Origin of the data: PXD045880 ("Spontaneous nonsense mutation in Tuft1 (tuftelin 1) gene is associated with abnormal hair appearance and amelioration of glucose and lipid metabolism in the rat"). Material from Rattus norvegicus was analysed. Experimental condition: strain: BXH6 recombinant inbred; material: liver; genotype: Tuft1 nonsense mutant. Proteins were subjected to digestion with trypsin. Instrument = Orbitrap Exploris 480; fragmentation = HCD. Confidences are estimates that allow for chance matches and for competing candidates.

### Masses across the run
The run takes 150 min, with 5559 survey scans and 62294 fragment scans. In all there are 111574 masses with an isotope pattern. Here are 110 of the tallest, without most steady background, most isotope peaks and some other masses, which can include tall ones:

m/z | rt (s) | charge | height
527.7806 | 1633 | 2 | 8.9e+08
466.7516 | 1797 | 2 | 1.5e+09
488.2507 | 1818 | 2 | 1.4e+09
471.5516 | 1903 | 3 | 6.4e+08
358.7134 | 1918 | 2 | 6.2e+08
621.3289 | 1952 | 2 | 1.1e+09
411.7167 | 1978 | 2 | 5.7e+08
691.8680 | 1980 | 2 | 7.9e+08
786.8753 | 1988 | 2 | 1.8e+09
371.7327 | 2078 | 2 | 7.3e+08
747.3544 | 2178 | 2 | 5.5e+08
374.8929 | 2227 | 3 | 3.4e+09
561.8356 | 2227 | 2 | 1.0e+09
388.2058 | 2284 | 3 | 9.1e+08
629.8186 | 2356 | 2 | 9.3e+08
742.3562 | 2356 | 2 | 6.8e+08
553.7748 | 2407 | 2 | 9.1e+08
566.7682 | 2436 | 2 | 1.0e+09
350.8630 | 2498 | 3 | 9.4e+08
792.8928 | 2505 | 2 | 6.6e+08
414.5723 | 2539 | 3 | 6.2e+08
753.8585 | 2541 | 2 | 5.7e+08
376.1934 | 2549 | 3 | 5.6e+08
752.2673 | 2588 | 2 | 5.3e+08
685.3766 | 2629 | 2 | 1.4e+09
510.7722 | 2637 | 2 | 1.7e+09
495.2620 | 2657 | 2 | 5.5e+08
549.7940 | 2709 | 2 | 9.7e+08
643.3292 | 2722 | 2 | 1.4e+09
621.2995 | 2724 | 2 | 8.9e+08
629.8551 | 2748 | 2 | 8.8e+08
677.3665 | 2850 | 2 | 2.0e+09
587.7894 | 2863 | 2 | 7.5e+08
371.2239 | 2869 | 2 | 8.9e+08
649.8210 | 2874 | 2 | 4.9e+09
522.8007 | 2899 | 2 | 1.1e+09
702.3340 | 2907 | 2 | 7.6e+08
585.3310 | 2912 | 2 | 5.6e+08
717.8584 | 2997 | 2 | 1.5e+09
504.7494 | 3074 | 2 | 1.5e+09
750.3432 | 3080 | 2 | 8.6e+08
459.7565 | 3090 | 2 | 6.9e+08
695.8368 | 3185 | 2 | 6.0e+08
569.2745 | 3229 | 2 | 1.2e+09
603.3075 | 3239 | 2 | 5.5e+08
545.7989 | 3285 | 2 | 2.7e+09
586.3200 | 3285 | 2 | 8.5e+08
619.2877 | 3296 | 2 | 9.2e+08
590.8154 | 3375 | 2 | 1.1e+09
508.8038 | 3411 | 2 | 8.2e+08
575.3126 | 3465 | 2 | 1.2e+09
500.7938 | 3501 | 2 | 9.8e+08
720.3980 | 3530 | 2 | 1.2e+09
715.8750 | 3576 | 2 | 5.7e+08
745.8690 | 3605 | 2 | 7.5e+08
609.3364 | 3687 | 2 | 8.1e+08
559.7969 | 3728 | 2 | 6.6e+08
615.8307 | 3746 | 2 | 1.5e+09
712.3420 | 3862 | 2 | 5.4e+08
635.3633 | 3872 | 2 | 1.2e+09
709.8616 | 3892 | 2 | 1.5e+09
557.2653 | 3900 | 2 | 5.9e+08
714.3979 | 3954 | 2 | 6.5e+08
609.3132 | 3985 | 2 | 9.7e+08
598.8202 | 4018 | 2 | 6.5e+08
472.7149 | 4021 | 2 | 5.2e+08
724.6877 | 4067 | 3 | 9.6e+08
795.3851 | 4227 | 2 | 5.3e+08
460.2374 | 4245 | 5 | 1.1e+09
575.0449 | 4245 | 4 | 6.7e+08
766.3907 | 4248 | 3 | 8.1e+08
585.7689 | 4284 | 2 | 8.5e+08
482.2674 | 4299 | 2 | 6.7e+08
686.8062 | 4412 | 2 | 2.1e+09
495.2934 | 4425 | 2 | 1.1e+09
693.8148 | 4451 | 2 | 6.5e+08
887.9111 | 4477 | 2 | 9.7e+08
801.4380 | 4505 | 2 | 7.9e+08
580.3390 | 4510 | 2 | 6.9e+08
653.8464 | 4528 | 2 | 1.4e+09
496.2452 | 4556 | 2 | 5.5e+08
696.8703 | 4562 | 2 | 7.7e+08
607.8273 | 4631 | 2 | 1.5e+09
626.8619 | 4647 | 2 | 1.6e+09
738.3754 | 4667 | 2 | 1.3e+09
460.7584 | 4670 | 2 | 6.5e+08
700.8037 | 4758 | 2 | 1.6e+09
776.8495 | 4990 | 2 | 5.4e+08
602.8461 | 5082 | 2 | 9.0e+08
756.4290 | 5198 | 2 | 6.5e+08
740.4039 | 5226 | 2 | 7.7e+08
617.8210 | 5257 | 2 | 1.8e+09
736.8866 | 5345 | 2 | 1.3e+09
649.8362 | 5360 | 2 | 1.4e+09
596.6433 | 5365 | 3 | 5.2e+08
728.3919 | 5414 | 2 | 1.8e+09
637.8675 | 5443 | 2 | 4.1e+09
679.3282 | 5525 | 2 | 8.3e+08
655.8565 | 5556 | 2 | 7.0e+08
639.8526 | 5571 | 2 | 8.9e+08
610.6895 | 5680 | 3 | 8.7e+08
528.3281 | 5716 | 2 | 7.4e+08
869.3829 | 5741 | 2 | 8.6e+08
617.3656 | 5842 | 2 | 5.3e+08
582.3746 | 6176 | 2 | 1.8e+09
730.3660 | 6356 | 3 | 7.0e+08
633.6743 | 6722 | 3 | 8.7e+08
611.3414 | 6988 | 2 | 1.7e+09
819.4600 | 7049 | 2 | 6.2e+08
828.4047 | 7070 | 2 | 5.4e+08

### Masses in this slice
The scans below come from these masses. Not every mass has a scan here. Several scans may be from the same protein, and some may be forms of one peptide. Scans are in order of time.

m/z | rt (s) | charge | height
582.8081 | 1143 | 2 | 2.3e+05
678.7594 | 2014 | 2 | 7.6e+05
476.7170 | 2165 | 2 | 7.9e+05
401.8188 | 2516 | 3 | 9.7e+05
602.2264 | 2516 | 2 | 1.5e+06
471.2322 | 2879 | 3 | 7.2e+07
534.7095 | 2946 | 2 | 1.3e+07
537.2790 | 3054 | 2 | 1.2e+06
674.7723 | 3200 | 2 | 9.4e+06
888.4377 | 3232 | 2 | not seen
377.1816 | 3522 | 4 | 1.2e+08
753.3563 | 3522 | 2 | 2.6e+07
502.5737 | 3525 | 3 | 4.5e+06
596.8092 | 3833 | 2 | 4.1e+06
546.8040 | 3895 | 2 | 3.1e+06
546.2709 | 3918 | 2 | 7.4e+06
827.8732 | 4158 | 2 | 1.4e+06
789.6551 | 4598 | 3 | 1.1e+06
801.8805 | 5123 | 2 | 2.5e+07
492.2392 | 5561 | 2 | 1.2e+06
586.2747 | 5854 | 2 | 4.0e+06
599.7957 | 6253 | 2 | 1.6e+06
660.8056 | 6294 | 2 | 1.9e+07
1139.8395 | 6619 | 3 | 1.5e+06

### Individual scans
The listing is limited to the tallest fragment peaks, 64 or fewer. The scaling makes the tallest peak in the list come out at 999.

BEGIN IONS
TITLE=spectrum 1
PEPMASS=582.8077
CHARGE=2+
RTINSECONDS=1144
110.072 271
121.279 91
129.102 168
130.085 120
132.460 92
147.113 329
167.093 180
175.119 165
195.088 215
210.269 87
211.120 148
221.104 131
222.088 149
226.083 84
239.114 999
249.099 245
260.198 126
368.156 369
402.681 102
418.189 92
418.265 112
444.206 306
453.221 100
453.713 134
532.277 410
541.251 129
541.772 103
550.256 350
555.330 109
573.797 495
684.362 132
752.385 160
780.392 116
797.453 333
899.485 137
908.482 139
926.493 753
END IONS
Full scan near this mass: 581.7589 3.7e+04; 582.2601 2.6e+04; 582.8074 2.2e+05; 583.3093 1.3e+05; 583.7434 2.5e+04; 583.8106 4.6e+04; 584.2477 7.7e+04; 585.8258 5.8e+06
Possible peptides:
1. THELEHSAIK: secure, 99%
Source protein: Phosphorylase b kinase regulatory subunit (Phkb, Q5RKH5)
What each peak is: H immonium (110.072) | y1-18 (129.102) | y1-17 (130.085) | y1 (147.113) | a2 (211.120) | b2-18 (221.104) | b2 (239.114) | y2 (260.198) | b3 (368.156) | y4 (418.265) | b8-18^2+ (444.206) | y9^2+ (532.277) | y5 (555.330) | precursor-18^2+ (573.797) | y6 (684.362) | y7 (797.453) | y8-18 (908.482) | y8 (926.493)

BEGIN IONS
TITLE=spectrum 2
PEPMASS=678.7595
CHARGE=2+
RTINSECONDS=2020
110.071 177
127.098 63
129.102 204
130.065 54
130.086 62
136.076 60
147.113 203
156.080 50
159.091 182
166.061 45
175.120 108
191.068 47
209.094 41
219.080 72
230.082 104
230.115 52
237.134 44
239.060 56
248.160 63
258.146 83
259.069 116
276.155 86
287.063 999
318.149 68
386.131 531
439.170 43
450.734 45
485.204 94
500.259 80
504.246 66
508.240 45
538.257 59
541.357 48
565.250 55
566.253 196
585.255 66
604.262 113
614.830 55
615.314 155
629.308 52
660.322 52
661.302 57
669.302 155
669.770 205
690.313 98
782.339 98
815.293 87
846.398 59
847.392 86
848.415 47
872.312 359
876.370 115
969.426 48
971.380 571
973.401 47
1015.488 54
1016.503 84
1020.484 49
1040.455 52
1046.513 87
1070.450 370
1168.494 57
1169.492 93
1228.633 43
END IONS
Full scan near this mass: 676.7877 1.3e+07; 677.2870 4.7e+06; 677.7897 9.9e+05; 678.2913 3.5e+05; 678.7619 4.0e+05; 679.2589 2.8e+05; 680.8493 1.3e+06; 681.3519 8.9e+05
Possible peptides:
1. C[+45.9877]HVVGTC[+45.9877]SSDEK: secure, 99%
Source protein: 15-oxoprostaglandin 13-reductase (Ptgr3, D4A264)
What each peak is: H immonium (110.071) | y1-18 (129.102) | y1-17 (130.086) | y1 (147.113) | HV internal (237.134) | y2-18 (258.146) | a2 (259.069) | y2 (276.155) | b2 (287.063) | b3 (386.131) | b4 (485.204) | y5 (565.250) | y11^2+ (604.262) | y7 (815.293) | y8 (872.312) | y9 (971.380) | y10 (1070.450)

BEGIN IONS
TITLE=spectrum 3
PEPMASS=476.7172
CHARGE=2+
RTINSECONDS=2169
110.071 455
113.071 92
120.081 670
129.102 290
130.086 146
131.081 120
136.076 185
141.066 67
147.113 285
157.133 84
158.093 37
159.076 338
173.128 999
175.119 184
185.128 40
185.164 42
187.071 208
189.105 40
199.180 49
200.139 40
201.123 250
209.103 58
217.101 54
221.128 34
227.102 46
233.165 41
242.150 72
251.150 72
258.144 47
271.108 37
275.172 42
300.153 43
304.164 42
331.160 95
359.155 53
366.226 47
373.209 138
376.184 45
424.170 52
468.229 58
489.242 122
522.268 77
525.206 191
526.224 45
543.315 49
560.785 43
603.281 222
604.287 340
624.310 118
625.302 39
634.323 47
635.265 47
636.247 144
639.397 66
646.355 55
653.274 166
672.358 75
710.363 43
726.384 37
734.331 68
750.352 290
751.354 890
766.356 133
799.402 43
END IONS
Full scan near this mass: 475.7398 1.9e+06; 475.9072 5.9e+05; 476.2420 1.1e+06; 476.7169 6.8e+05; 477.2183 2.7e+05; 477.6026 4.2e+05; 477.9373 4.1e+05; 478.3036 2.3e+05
Possible peptides:
1. DALQTC[+45.9877]QK: secure, 99%
Source protein: Tetratricopeptide repeat protein 39B (Ttc39b, D3ZC96)
What each peak is: y1-18 (129.102) | y1-17 (130.086) | y1 (147.113) | a2 (159.076) | b2 (187.071) | y2-17 (258.144) | y2 (275.172) | b3 (300.153) | y3 (424.170) | y5-18 (635.265) | y5-17 (636.247) | y5 (653.274) | y6 (766.356)

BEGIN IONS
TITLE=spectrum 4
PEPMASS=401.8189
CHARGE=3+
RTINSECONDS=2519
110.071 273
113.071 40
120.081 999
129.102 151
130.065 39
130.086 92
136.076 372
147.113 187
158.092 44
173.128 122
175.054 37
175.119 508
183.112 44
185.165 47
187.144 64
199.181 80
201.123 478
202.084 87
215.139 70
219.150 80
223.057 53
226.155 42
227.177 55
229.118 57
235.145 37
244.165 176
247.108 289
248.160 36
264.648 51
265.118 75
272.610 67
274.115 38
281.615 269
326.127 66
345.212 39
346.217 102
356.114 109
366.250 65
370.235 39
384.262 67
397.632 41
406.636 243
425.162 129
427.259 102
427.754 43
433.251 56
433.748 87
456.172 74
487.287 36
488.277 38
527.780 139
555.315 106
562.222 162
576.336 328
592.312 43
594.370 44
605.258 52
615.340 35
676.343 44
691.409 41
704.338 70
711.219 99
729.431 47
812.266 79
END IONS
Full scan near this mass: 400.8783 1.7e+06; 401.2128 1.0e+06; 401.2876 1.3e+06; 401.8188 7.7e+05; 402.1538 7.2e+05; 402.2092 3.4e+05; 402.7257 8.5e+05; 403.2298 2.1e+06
Possible peptides:
1. EYVTC[+45.9877]HTC[+45.9877]R: secure, 99%
Source protein: Eukaryotic translation initiation factor 2 subunit 2 (Eif2s2, A6KI11)
What each peak is: H immonium (110.071) | Y immonium (136.076) | y1-17 (158.092) | y1 (175.119) | a2 (265.118) | y4-18^2+ (272.610) | y4^2+ (281.615) | y5^2+ (356.114) | y6-18^2+ (397.632) | y6^2+ (406.636) | y3 (425.162) | y7^2+ (456.172) | y4 (562.222) | y5 (711.219) | y6 (812.266)

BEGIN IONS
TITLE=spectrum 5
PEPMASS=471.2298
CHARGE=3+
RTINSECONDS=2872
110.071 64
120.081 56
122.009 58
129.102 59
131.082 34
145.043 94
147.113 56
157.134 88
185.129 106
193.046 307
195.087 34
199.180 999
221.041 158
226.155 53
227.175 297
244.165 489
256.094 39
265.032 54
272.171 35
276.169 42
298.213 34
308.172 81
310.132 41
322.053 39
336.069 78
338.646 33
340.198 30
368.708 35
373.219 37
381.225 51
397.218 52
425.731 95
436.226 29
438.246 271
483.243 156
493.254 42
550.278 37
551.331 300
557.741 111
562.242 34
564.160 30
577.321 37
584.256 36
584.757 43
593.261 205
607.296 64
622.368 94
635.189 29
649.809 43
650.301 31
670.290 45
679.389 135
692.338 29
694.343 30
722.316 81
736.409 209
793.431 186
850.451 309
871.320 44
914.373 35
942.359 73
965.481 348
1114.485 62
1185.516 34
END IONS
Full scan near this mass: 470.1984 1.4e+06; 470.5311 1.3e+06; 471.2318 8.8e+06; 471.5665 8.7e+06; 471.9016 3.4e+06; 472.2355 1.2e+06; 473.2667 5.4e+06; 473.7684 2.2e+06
Possible peptides:
1. IIAC[+45.9877]DGGGGALGHPK: probable, 90%
Source protein: NADH dehydrogenase [ubiquinone] iron-sulfur protein 6, mitochondrial (Ndufs6, D3ZCZ9)
What each peak is: H immonium (110.071) | y1-18 (129.102) | y1 (147.113) | IA-28 internal (157.134) | IA internal (185.129) | AC[+45.9877]-28 internal (193.046) | GH internal (195.087) | a2 (199.180) | AC[+45.9877] internal (221.041) | y2-18 (226.155) | b2 (227.175) | y2 (244.165) | C[+45.9877]D internal (265.032) | y5^2+ (276.169) | b3 (298.213) | LGH internal (308.172) | C[+45.9877]DG internal (322.053) | AC[+45.9877]D internal (336.069) | y7^2+ (340.198) | y8^2+ (368.708) | y3 (381.225) | y9^2+ (397.218) | y10^2+ (425.731) | y4 (438.246) | y11^2+ (483.243) | y5 (551.331) | y12^2+ (557.741) | b5 (562.242) | y13-18^2+ (584.256) | y13-18^2+ isotope (584.757) | y13^2+ (593.261) | y6 (622.368) | y14^2+ (649.809) | y7 (679.389) | y8 (736.409) | y9 (793.431) | y10 (850.451) | y11 (965.481) | y12 (1114.485) | y13 (1185.516)

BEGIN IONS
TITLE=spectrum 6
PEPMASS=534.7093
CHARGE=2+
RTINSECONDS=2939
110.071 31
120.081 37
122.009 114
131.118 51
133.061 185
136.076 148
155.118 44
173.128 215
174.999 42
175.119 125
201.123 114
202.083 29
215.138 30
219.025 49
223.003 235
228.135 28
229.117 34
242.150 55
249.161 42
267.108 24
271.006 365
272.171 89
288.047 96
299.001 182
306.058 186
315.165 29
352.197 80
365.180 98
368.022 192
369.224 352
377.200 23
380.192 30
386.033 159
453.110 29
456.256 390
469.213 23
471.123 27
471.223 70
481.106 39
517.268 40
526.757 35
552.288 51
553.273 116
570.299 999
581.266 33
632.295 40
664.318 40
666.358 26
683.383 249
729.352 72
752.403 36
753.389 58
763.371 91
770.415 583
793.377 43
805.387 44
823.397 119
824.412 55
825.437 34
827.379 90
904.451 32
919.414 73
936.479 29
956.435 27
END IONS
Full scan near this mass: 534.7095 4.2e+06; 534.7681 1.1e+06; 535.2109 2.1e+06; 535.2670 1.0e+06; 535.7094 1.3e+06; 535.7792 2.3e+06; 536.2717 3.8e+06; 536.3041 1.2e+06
Possible peptides:
1. C[+45.9877]C[+45.9877]SINSPPR: secure, 99%
Source protein: Vitamin D-binding protein (Gc, P04276)
What each peak is: a1 (122.009) | SI-28 internal (173.128) | y1 (175.119) | SI internal (201.123) | NS internal (202.083) | IN internal (228.135) | a2 (271.006) | y2 (272.171) | b2 (299.001) | SIN internal (315.165) | y3-17 (352.197) | b3-18 (368.022) | y3 (369.224) | y7-17^2+ (377.200) | b3 (386.033) | y4 (456.256) | b4-18 (481.106) | y5-18 (552.288) | y5-17 (553.273) | y5 (570.299) | y6-17 (666.358) | y6 (683.383) | y7-18 (752.403) | y7-17 (753.389) | y7 (770.415) | y8 (919.414)

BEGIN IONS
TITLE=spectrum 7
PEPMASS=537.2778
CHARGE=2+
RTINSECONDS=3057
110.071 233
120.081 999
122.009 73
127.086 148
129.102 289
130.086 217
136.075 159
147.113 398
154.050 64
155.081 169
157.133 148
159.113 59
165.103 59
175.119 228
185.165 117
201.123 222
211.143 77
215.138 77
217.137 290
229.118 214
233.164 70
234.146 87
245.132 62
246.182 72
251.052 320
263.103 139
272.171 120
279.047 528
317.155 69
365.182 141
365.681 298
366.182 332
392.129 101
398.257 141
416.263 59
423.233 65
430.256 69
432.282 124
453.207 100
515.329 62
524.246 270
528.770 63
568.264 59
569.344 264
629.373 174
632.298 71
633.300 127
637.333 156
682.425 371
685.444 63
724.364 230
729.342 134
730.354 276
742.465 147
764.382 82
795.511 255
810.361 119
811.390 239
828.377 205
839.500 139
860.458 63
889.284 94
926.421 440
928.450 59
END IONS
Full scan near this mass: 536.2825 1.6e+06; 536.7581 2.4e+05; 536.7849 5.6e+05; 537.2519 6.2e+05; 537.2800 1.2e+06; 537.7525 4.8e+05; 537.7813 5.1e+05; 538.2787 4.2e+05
Possible peptides:
1. C[+45.9877]EILHSVVK: secure, 99%
Source protein: Peroxisomal ATPase PEX1 (Pex1, D3ZZB2)
What each peak is: H immonium (110.071) | a1 (122.009) | y1-18 (129.102) | y1-17 (130.086) | y1 (147.113) | y2 (246.182) | a2 (251.052) | b2 (279.047) | b3 (392.129) | y7^2+ (398.257) | HSVV internal (423.233) | y4 (432.282) | precursor-17^2+ (528.770) | y5 (569.344) | y6 (682.425) | y7 (795.511) | b7-18 (810.361) | b7 (828.377)

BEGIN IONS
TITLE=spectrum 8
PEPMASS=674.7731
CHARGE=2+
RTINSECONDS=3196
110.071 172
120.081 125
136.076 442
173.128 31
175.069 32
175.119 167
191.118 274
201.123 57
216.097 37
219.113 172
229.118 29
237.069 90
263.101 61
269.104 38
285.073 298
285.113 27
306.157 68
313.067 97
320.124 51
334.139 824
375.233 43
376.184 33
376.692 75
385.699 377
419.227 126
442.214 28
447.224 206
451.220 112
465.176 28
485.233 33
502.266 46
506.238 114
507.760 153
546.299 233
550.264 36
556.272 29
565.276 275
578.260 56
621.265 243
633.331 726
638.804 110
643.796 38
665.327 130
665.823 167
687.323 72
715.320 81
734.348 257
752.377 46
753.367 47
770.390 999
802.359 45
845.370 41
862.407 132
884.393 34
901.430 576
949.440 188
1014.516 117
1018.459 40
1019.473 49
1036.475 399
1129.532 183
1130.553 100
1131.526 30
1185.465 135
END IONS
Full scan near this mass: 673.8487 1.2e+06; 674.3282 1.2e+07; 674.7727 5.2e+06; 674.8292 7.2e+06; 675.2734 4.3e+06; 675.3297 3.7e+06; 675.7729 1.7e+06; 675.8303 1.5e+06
Possible peptides:
1. YC[+45.9877]SSQIDAEMR: secure, 99%
Source protein: Vitamin D-binding protein (Gc, P04276)
What each peak is: Y immonium (136.076) | y1 (175.119) | a2 (285.073) | y2 (306.157) | b2 (313.067) | y4 (506.238) | y5 (621.265) | y6 (734.348) | y7 (862.407) | y8 (949.440) | y9-18 (1018.459) | y9 (1036.475) | y10 (1185.465)
Apparently also in the isolation window: AFDLMHSGNSIR (2+), giving b2 (219.113) | b3 (334.139) | y3 (375.233) | b4 (447.224) | y5 (546.299) | b5 (578.260) | y6 (633.331) | b6 (715.320) | y7 (770.390) | b7 (802.359) | y8 (901.430) | y9 (1014.516) | y10 (1129.532)

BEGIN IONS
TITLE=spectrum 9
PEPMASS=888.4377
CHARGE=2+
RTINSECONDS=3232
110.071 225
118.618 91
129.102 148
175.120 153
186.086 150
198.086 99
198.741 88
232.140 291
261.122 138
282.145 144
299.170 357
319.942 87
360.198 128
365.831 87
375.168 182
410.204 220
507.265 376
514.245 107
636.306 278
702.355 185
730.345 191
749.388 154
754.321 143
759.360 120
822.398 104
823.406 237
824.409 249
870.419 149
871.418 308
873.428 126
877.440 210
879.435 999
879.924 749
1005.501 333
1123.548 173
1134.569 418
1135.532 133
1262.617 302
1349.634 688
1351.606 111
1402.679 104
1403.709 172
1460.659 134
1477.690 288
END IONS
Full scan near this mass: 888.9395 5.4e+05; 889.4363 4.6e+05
Possible peptides:
1. QGLQSQEQQLEFQGR: secure, 99%
Source protein: 2'-5'-oligoadenylate synthase-like protein 1 (Oasl, G3V645)
What each peak is: y1 (175.120) | b2 (186.086) | y2 (232.140) | b3-17 (282.145) | b3 (299.170) | y3 (360.198) | b4-17 (410.204) | y4 (507.265) | y5 (636.306) | y12-18^2+ (730.345) | y6 (749.388) | b7-17 (754.321) | y14^2+ (824.409) | y7 (877.440) | precursor-18^2+ (879.435) | precursor-17^2+ (879.924) | y8 (1005.501) | b10-17 (1123.548) | y9 (1134.569) | y10 (1262.617) | y11 (1349.634) | y12-17 (1460.659) | y12 (1477.690)

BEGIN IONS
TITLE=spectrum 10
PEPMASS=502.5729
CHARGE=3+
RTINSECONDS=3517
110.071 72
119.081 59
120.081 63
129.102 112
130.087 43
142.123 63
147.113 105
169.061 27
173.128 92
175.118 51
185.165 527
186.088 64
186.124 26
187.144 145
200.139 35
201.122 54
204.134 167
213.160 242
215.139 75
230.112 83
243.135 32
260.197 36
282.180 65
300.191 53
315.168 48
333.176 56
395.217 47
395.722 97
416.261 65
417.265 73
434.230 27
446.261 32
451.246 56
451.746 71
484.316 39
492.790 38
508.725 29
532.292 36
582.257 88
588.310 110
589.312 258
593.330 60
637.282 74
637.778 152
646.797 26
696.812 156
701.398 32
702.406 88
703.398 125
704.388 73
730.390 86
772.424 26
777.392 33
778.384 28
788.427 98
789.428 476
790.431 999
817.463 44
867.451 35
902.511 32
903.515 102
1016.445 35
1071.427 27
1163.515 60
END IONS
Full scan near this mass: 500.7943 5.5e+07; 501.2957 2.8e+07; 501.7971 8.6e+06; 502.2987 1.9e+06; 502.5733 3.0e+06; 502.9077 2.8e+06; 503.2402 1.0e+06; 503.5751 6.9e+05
Possible peptides:
1. ITQFC[+45.9877]HHFLEGK: secure, 99%
Source protein: Protein disulfide-isomerase (P4hb, P04785)
What each peak is: H immonium (110.071) | F immonium (120.081) | y1-18 (129.102) | y1-17 (130.087) | y1 (147.113) | y2-18 (186.124) | a2 (187.144) | y2 (204.134) | b2 (215.139) | y3-18 (315.168) | y3 (333.176) | y7^2+ (434.230) | y4 (446.261) | y8^2+ (508.725) | y9^2+ (582.257) | y5 (593.330) | y10-18^2+ (637.282) | y10-17^2+ (637.778) | y11^2+ (696.812) | y6 (730.390) | y7 (867.451) | y8 (1016.445) | y9 (1163.515)

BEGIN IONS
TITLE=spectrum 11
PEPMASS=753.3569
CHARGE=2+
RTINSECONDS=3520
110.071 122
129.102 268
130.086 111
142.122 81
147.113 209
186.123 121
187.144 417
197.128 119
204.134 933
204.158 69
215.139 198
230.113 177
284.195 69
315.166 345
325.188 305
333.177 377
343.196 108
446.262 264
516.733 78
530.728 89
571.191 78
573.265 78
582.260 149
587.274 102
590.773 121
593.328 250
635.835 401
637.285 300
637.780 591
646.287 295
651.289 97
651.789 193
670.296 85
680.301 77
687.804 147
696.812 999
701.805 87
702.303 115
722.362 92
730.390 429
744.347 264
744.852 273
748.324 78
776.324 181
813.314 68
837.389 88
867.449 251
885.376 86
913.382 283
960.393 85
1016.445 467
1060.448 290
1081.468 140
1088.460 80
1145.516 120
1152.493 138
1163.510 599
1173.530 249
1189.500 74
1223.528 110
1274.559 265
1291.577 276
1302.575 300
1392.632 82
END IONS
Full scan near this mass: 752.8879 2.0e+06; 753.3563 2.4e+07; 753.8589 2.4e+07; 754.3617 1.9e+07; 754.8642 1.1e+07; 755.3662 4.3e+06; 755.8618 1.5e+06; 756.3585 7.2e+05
Same neutral mass as scan 10, in a different charge state and at about the same time. Recurring here: scan 10's y4, y5, y6, y7, y8, y9, y9^2+ and y11^2+.
Possible peptides:
1. ITQFC[+45.9877]HHFLEGK: secure, 99%
Source protein: Protein disulfide-isomerase (P4hb, P04785)
What each peak is: H immonium (110.071) | y1-18 (129.102) | y1-17 (130.086) | y1 (147.113) | y2-18 (186.123) | a2 (187.144) | b2-18 (197.128) | y2 (204.134) | b2 (215.139) | TQ internal (230.113) | y3-18 (315.166) | b3-18 (325.188) | y3 (333.177) | b3 (343.196) | y4 (446.262) | b8^2+ (530.728) | FC[+45.9877]HH internal (571.191) | y9^2+ (582.260) | b9^2+ (587.274) | y5 (593.328) | y10-18^2+ (637.285) | y10-17^2+ (637.780) | y10^2+ (646.287) | b10^2+ (651.789) | b11^2+ (680.301) | y11-18^2+ (687.804) | y11^2+ (696.812) | y6 (730.390) | precursor-18^2+ (744.347) | precursor-18^2+ isotope (744.852) | a6 (748.324) | b6 (776.324) | y7 (867.449) | b7 (913.382) | y8 (1016.445) | b8 (1060.448) | y9-18 (1145.516) | y9 (1163.510) | b9 (1173.530) | y10-17 (1274.559) | y10 (1291.577) | b10 (1302.575) | y11 (1392.632)

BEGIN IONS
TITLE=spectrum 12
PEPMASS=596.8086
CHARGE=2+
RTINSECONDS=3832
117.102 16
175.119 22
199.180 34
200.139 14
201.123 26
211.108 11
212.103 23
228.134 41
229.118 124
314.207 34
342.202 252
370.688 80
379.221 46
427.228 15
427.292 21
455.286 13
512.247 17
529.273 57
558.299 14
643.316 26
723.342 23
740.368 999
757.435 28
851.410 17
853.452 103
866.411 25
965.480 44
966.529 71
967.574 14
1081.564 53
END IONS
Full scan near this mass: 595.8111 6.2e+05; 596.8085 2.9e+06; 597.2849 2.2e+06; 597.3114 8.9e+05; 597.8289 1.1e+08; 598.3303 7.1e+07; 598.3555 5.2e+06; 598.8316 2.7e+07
Possible peptides:
1. VQVC[+45.9877]LEQSLK: uncertain, 60%
2. something else: uncertain, 40%
Source protein: Aldo-keto reductase family 1, member C1 (Akr1c1, Q3MHS3), if the peptide is right
What each peak is: a2 (200.139) | b2-17 (211.108) | b2 (228.134) | y7 (866.411) | y8 (965.480)

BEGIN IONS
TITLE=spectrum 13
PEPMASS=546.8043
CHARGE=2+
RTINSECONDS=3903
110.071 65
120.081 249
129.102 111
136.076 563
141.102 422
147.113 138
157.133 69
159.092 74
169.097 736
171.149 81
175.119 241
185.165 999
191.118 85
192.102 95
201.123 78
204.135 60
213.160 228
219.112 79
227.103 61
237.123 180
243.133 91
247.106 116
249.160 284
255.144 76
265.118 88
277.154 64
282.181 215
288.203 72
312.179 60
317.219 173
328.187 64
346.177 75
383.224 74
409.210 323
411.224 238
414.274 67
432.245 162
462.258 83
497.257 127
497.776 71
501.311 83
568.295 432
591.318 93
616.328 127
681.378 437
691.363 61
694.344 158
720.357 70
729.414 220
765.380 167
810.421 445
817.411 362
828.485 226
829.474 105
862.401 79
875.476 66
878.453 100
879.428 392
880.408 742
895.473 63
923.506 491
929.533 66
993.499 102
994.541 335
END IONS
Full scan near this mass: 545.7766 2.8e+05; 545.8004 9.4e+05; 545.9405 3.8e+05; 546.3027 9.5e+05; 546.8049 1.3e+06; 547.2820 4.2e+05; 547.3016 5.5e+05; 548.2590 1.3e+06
Possible peptides:
1. YTVLDSPLGK: secure, 99%
Source protein: Methylated-DNA--protein-cysteine methyltransferase (Mgmt, P24528)
What each peak is: y1-18 (129.102) | Y immonium (136.076) | y1 (147.113) | y2 (204.135) | a2 (237.123) | b2-18 (247.106) | b2 (265.118) | y3 (317.219) | b3-18 (346.177) | y4 (414.274) | y5 (501.311) | y6 (616.328) | y7 (729.414) | y8 (828.485) | y9 (929.533)

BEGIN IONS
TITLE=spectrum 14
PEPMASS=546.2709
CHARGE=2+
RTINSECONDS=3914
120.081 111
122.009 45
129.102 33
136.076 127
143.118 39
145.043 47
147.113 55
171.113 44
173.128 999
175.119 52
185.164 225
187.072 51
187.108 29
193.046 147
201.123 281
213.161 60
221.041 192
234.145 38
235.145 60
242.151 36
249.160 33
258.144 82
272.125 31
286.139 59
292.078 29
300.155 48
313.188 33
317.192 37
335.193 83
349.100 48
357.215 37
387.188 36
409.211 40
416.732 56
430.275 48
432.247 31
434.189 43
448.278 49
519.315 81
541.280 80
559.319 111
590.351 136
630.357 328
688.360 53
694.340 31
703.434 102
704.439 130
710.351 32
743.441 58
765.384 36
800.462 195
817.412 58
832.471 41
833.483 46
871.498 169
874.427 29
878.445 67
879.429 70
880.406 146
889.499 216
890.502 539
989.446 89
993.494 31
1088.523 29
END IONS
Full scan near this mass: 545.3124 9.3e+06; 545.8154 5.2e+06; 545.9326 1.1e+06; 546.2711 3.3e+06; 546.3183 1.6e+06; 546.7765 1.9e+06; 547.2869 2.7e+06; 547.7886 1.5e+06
Possible peptides:
1. C[+45.9877]AAGLAELAAR: secure, 99%
Source protein: COP9 signalosome complex subunit 1 (Gps1, P97834)
What each peak is: a1 (122.009) | y1 (175.119) | a2 (193.046) | b2 (221.041) | AGL internal (242.151) | b3 (292.078) | AAGL internal (313.188) | y3 (317.192) | b4 (349.100) | y4 (430.275) | y5 (559.319) | y6 (630.357) | y7 (743.441) | y8 (800.462) | y9 (871.498)

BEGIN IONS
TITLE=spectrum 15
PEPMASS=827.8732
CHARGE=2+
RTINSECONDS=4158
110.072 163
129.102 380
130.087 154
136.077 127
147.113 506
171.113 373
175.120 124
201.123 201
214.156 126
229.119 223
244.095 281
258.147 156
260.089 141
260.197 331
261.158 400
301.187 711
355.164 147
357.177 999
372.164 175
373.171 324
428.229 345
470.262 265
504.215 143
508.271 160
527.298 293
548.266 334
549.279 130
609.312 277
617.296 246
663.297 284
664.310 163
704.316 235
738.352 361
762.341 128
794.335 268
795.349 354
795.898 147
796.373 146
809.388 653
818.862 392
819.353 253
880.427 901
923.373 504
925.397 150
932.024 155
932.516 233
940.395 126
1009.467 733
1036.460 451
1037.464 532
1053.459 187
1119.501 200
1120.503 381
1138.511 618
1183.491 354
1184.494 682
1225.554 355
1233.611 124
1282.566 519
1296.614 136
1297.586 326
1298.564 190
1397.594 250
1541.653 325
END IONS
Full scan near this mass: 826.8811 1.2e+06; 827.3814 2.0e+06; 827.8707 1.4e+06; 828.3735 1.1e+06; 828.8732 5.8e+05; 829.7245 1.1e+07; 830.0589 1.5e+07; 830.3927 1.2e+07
Possible peptides:
1. IGSDGSEEAAETC[+45.9877]VLK: secure, 99%
Source protein: Peroxisomal ATPase PEX1 (Pex1, D3ZZB2)
What each peak is: y1-18 (129.102) | y1-17 (130.087) | y1 (147.113) | b2 (171.113) | b3 (258.147) | GSD internal (260.089) | y2 (260.197) | b4-18 (355.164) | b4 (373.171) | y5 (609.312) | y6 (738.352) | y7 (809.388) | precursor-18^2+ (818.862) | precursor-17^2+ (819.353) | y8 (880.427) | y9 (1009.467) | y10-18 (1120.503) | y10 (1138.511) | y11 (1225.554) | y12 (1282.566) | y13 (1397.594) | y15 (1541.653)
Apparently also in the isolation window: IDQLM[+15.9949]IEMDGTENK (2+), giving b2 (229.119) | y2 (261.158) | b3 (357.177) | b4 (470.262) | y5 (548.266) | b5 (617.296) | y6 (663.297) | y7 (794.335) | y8 (923.373) | y9 (1036.460) | y10 (1183.491)

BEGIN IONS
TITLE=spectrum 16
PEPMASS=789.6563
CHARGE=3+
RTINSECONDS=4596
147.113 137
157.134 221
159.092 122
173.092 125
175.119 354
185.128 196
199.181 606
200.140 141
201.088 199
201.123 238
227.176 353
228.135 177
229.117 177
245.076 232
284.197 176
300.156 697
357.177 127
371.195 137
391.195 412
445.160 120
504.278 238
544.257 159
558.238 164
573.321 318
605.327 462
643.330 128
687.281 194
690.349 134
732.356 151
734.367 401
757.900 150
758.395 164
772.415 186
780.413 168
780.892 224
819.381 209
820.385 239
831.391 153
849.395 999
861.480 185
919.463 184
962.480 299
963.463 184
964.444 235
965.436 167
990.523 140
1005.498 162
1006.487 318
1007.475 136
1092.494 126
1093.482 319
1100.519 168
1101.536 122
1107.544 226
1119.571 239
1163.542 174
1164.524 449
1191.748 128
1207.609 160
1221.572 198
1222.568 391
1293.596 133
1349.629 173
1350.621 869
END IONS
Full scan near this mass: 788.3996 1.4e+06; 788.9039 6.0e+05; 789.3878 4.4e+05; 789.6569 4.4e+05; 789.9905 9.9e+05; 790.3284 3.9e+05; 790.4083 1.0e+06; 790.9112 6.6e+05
Possible peptides:
1. AEEDLEEDDDDELDETLSER: secure, 99%
Source protein: Mitochondrial import receptor subunit TOM22 homolog (Tomm22, Q75Q41)
What each peak is: a2 (173.092) | y1 (175.119) | b2 (201.088) | y3 (391.195) | b4 (445.160) | y4 (504.278) | b5 (558.238) | y5 (605.327) | b6 (687.281) | y6 (734.367) | y7-18 (831.391) | y7 (849.395) | y8 (962.480)

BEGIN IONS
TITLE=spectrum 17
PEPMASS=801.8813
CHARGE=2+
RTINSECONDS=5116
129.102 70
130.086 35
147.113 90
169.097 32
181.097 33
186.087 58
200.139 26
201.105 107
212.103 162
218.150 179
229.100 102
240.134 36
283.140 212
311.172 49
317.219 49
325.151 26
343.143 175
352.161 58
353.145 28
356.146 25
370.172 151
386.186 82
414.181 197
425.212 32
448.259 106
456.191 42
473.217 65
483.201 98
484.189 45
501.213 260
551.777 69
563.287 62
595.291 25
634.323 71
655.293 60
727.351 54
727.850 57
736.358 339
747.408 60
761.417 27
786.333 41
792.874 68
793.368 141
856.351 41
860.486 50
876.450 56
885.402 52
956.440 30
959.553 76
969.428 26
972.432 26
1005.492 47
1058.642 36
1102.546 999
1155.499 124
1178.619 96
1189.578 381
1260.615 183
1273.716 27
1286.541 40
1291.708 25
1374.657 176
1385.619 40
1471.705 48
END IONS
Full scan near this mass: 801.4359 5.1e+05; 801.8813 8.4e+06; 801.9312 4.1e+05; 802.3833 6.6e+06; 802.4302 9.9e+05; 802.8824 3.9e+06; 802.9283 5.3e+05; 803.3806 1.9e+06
Possible peptides:
1. MPNASPEELADMVAK: secure, 99%
Source protein: Vitamin D-binding protein (Gc, P04276)
What each peak is: y1-18 (129.102) | y1-17 (130.086) | y1 (147.113) | NA internal (186.087) | y2-18 (200.139) | a2 (201.105) | PN internal (212.103) | y2 (218.150) | b2 (229.100) | PNA internal (283.140) | y3 (317.219) | b3 (343.143) | PEE internal (356.146) | PNAS internal (370.172) | a4 (386.186) | b4 (414.181) | y4 (448.259) | a5 (473.217) | b5-18 (483.201) | b5-17 (484.189) | b5 (501.213) | y10^2+ (551.777) | y5 (563.287) | y11^2+ (595.291) | y6 (634.323) | PEELAD internal (655.293) | y14-18^2+ (727.351) | y14-17^2+ (727.850) | y14^2+ (736.358) | y7 (747.408) | precursor-18^2+ (792.874) | precursor-17^2+ (793.368) | b8 (856.351) | y8 (876.450) | b9 (969.428) | y9 (1005.492) | y10 (1102.546) | b11 (1155.499) | y11 (1189.578) | y12 (1260.615) | b12 (1286.541) | y13 (1374.657) | b13 (1385.619) | y14 (1471.705)

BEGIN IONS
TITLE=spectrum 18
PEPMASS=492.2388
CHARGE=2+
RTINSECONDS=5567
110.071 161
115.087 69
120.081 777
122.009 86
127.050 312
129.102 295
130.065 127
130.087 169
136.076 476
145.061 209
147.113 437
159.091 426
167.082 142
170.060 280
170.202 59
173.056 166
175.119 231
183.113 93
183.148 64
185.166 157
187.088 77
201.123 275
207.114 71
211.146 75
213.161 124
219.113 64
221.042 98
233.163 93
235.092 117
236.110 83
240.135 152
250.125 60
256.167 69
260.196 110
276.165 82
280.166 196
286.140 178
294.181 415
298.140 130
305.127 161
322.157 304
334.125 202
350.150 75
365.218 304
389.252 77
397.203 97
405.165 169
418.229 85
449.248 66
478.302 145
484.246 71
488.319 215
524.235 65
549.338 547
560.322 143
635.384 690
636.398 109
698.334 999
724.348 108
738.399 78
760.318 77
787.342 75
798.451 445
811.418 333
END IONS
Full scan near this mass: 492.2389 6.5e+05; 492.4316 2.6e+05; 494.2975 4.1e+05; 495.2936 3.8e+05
Possible peptides:
1. GDLC[+45.9877]ALAFK: secure, 99%
Source protein: Ribosome-releasing factor 2, mitochondrial (Gfm2, Q5BJP6)
What each peak is: F immonium (120.081) | y1-18 (129.102) | y1-17 (130.087) | a2 (145.061) | y1 (147.113) | b2 (173.056) | ALA internal (256.167) | b3 (286.140) | y2 (294.181) | LC[+45.9877]A internal (334.125) | y3 (365.218) | C[+45.9877]ALA internal (405.165) | y4 (478.302) | y5 (549.338) | y6 (698.334) | y7 (811.418)

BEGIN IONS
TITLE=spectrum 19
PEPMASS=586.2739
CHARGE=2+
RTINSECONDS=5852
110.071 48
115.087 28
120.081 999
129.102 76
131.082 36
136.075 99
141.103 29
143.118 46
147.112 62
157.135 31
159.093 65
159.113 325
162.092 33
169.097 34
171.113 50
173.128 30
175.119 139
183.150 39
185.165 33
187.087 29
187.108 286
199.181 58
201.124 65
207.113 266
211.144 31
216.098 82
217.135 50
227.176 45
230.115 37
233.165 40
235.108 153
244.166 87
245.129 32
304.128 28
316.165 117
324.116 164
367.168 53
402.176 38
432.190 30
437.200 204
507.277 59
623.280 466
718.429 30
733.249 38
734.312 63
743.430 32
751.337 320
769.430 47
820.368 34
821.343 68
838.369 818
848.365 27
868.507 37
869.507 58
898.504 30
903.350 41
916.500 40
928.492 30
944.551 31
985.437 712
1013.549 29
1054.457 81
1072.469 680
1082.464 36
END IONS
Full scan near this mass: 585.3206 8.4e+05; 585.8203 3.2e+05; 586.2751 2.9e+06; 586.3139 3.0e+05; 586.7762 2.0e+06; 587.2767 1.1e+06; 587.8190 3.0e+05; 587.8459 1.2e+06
Possible peptides:
1. VSFSQWLC[+45.9877]R: secure, 99%
Source protein: FAD-linked sulfhydryl oxidase ALR (Gfer, Q63042)
What each peak is: F immonium (120.081) | W immonium (159.093) | a2 (159.113) | b2-18 (169.097) | y1 (175.119) | b2 (187.108) | SF-28 internal (207.113) | SQ internal (216.098) | SF internal (235.108) | b3-18 (316.165) | y2 (324.116) | SQW internal (402.176) | y3 (437.200) | y4 (623.280) | y5-17 (734.312) | y5 (751.337) | y6-17 (821.343) | y6 (838.369) | y7 (985.437) | y8-18 (1054.457) | y8 (1072.469)

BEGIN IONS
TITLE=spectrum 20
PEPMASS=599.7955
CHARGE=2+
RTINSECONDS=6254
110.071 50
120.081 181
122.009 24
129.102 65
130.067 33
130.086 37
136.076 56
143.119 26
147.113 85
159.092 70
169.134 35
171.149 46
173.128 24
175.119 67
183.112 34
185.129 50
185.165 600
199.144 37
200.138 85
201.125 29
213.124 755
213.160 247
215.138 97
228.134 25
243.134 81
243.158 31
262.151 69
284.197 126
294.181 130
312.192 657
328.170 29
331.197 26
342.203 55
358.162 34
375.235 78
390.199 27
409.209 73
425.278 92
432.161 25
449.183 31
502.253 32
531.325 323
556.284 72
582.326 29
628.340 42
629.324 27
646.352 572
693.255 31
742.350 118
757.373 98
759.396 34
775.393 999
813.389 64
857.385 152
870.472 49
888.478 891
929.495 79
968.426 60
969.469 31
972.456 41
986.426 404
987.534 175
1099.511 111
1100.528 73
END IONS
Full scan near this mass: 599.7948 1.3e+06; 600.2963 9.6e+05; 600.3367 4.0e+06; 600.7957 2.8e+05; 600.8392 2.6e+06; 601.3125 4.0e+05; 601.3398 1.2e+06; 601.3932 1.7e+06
Possible peptides:
1. VLEDWFDFK: secure, 99%
Source protein: 2'-5'-oligoadenylate synthase-like protein 1 (Oasl, G3V645)
What each peak is: F immonium (120.081) | y1-18 (129.102) | y1-17 (130.086) | y1 (147.113) | W immonium (159.092) | a2 (185.165) | b2 (213.160) | y2 (294.181) | b3 (342.203) | LED internal (358.162) | y3 (409.209) | DWF internal (449.183) | y5 (742.350) | y6 (857.385) | y7 (986.426) | y8 (1099.511)

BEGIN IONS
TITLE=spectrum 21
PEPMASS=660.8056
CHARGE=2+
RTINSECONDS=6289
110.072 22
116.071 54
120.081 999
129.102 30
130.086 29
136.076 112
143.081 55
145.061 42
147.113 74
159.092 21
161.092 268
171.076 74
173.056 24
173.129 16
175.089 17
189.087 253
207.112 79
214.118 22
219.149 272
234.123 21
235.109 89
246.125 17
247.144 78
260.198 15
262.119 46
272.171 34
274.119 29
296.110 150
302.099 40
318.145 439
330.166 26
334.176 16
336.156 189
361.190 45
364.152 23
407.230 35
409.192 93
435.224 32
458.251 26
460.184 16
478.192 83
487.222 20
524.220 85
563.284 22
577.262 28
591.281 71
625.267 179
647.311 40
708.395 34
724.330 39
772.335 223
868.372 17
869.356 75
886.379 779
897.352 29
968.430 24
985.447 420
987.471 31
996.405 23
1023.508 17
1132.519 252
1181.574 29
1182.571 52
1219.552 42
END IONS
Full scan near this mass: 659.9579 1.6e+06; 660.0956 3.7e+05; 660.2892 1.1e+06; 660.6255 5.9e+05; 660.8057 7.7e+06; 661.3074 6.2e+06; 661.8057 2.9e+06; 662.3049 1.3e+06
Possible peptides:
1. TSFVNFTDIC[+45.9877]K: secure, 99%
Source protein: Eukaryotic translation initiation factor 2 subunit 2 (Eif2s2, A6KI11)
What each peak is: F immonium (120.081) | y1-18 (129.102) | y1-17 (130.086) | y1 (147.113) | a2 (161.092) | b2-18 (171.076) | b2 (189.087) | SF-28 internal (207.112) | VN internal (214.118) | FV-28 internal (219.149) | NF-28 internal (234.123) | SF internal (235.109) | FV internal (247.144) | NF internal (262.119) | y2 (296.110) | b3-18 (318.145) | TDI internal (330.166) | SFV internal (334.176) | b3 (336.156) | FVN internal (361.190) | FTD internal (364.152) | a4 (407.230) | y3 (409.192) | b4 (435.224) | NFTD internal (478.192) | y4 (524.220) | y5 (625.267) | y6 (772.335) | y7-18 (868.372) | y7-17 (869.356) | y7 (886.379) | y8-17 (968.430) | y8 (985.447) | y9 (1132.519) | y10 (1219.552)

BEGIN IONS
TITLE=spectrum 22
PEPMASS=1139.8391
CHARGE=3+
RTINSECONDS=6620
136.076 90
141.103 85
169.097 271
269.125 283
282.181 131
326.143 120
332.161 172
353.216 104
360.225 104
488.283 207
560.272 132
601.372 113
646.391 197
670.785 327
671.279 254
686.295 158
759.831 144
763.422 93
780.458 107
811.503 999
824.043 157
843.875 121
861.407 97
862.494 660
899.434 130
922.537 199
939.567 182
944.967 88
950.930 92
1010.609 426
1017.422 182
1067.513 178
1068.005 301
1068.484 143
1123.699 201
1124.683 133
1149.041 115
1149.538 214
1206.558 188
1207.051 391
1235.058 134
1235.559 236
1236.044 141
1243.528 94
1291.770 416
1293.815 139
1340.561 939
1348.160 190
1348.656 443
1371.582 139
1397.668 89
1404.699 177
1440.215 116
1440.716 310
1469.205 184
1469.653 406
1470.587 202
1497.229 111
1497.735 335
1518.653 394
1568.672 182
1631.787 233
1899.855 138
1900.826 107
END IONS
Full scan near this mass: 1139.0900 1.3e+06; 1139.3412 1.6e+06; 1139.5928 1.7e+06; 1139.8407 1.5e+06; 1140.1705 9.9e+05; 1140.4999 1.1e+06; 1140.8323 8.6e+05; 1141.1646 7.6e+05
Possible peptides:
1. LC[+45.9877]M[+15.9949]AALSHQPQEFPAYVEPTNDEIC[+45.9877]EAFR: probable, 90%
Source protein: Vitamin D-binding protein (Gc, P04276)
What each peak is: Y immonium (136.076) | PAY internal (332.161) | PAYVE internal (560.272) | y11^2+ (670.785) | b12^2+ (686.295) | b13^2+ (759.831) | b15^2+ (843.875) | b9 (1017.422) | y11 (1340.561) | b12 (1371.582) | b13 (1518.653) | y13 (1568.672)

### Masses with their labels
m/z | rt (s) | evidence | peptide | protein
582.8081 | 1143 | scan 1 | THELEHSAIK | Phkb
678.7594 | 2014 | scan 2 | C[+45.9877]HVVGTC[+45.9877]SSDEK | Ptgr3
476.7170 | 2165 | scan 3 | DALQTC[+45.9877]QK | Ttc39b
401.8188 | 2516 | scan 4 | EYVTC[+45.9877]HTC[+45.9877]R | Eif2s2
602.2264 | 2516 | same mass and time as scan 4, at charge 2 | EYVTC[+45.9877]HTC[+45.9877]R | Eif2s2
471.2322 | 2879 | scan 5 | IIAC[+45.9877]DGGGGALGHPK | Ndufs6
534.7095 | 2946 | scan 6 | C[+45.9877]C[+45.9877]SINSPPR | Gc
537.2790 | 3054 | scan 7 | C[+45.9877]EILHSVVK | Pex1
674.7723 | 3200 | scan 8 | YC[+45.9877]SSQIDAEMR | Gc
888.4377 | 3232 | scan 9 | QGLQSQEQQLEFQGR | Oasl
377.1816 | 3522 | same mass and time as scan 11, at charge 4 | ITQFC[+45.9877]HHFLEGK | P4hb
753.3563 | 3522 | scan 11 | ITQFC[+45.9877]HHFLEGK | P4hb
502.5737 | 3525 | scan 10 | ITQFC[+45.9877]HHFLEGK | P4hb
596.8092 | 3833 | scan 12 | VQVC[+45.9877]LEQSLK (uncertain) | Akr1c1, if the peptide is right
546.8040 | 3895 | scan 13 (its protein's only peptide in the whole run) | YTVLDSPLGK | Mgmt (rests on one peptide)
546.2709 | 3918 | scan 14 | C[+45.9877]AAGLAELAAR | Gps1
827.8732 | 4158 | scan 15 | IGSDGSEEAAETC[+45.9877]VLK | Pex1
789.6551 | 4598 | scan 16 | AEEDLEEDDDDELDETLSER | Tomm22
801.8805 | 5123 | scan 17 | MPNASPEELADMVAK | Gc
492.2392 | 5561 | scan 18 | GDLC[+45.9877]ALAFK | Gfm2
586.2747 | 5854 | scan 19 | VSFSQWLC[+45.9877]R | Gfer
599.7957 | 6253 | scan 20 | VLEDWFDFK | Oasl
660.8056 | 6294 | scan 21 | TSFVNFTDIC[+45.9877]K | Eif2s2
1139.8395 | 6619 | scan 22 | LC[+45.9877]M[+15.9949]AALSHQPQEFPAYVEPTNDEIC[+45.9877]EAFR | Gc

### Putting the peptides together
- Scans 4 and 21: 2 peptides of Eukaryotic translation initiation factor 2 subunit 2 (Eif2s2, A6KI11). These scans cover residues 217-227 and 277-285 of its 333 residues.
- Scans 6, 8, 17 and 22: 4 peptides of Vitamin D-binding protein (Gc, P04276). These scans cover residues 121-149, 430-444 and 452-471 of its 476 residues.
- Scans 7 and 15: 2 peptides of Peroxisomal ATPase PEX1 (Pex1, D3ZZB2). These scans cover residues 369-384 and 746-754 of its 1292 residues.
- Scans 9 and 20: 2 peptides of 2'-5'-oligoadenylate synthase-like protein 1 (Oasl, G3V645). These scans cover residues 464-487 of its 512 residues.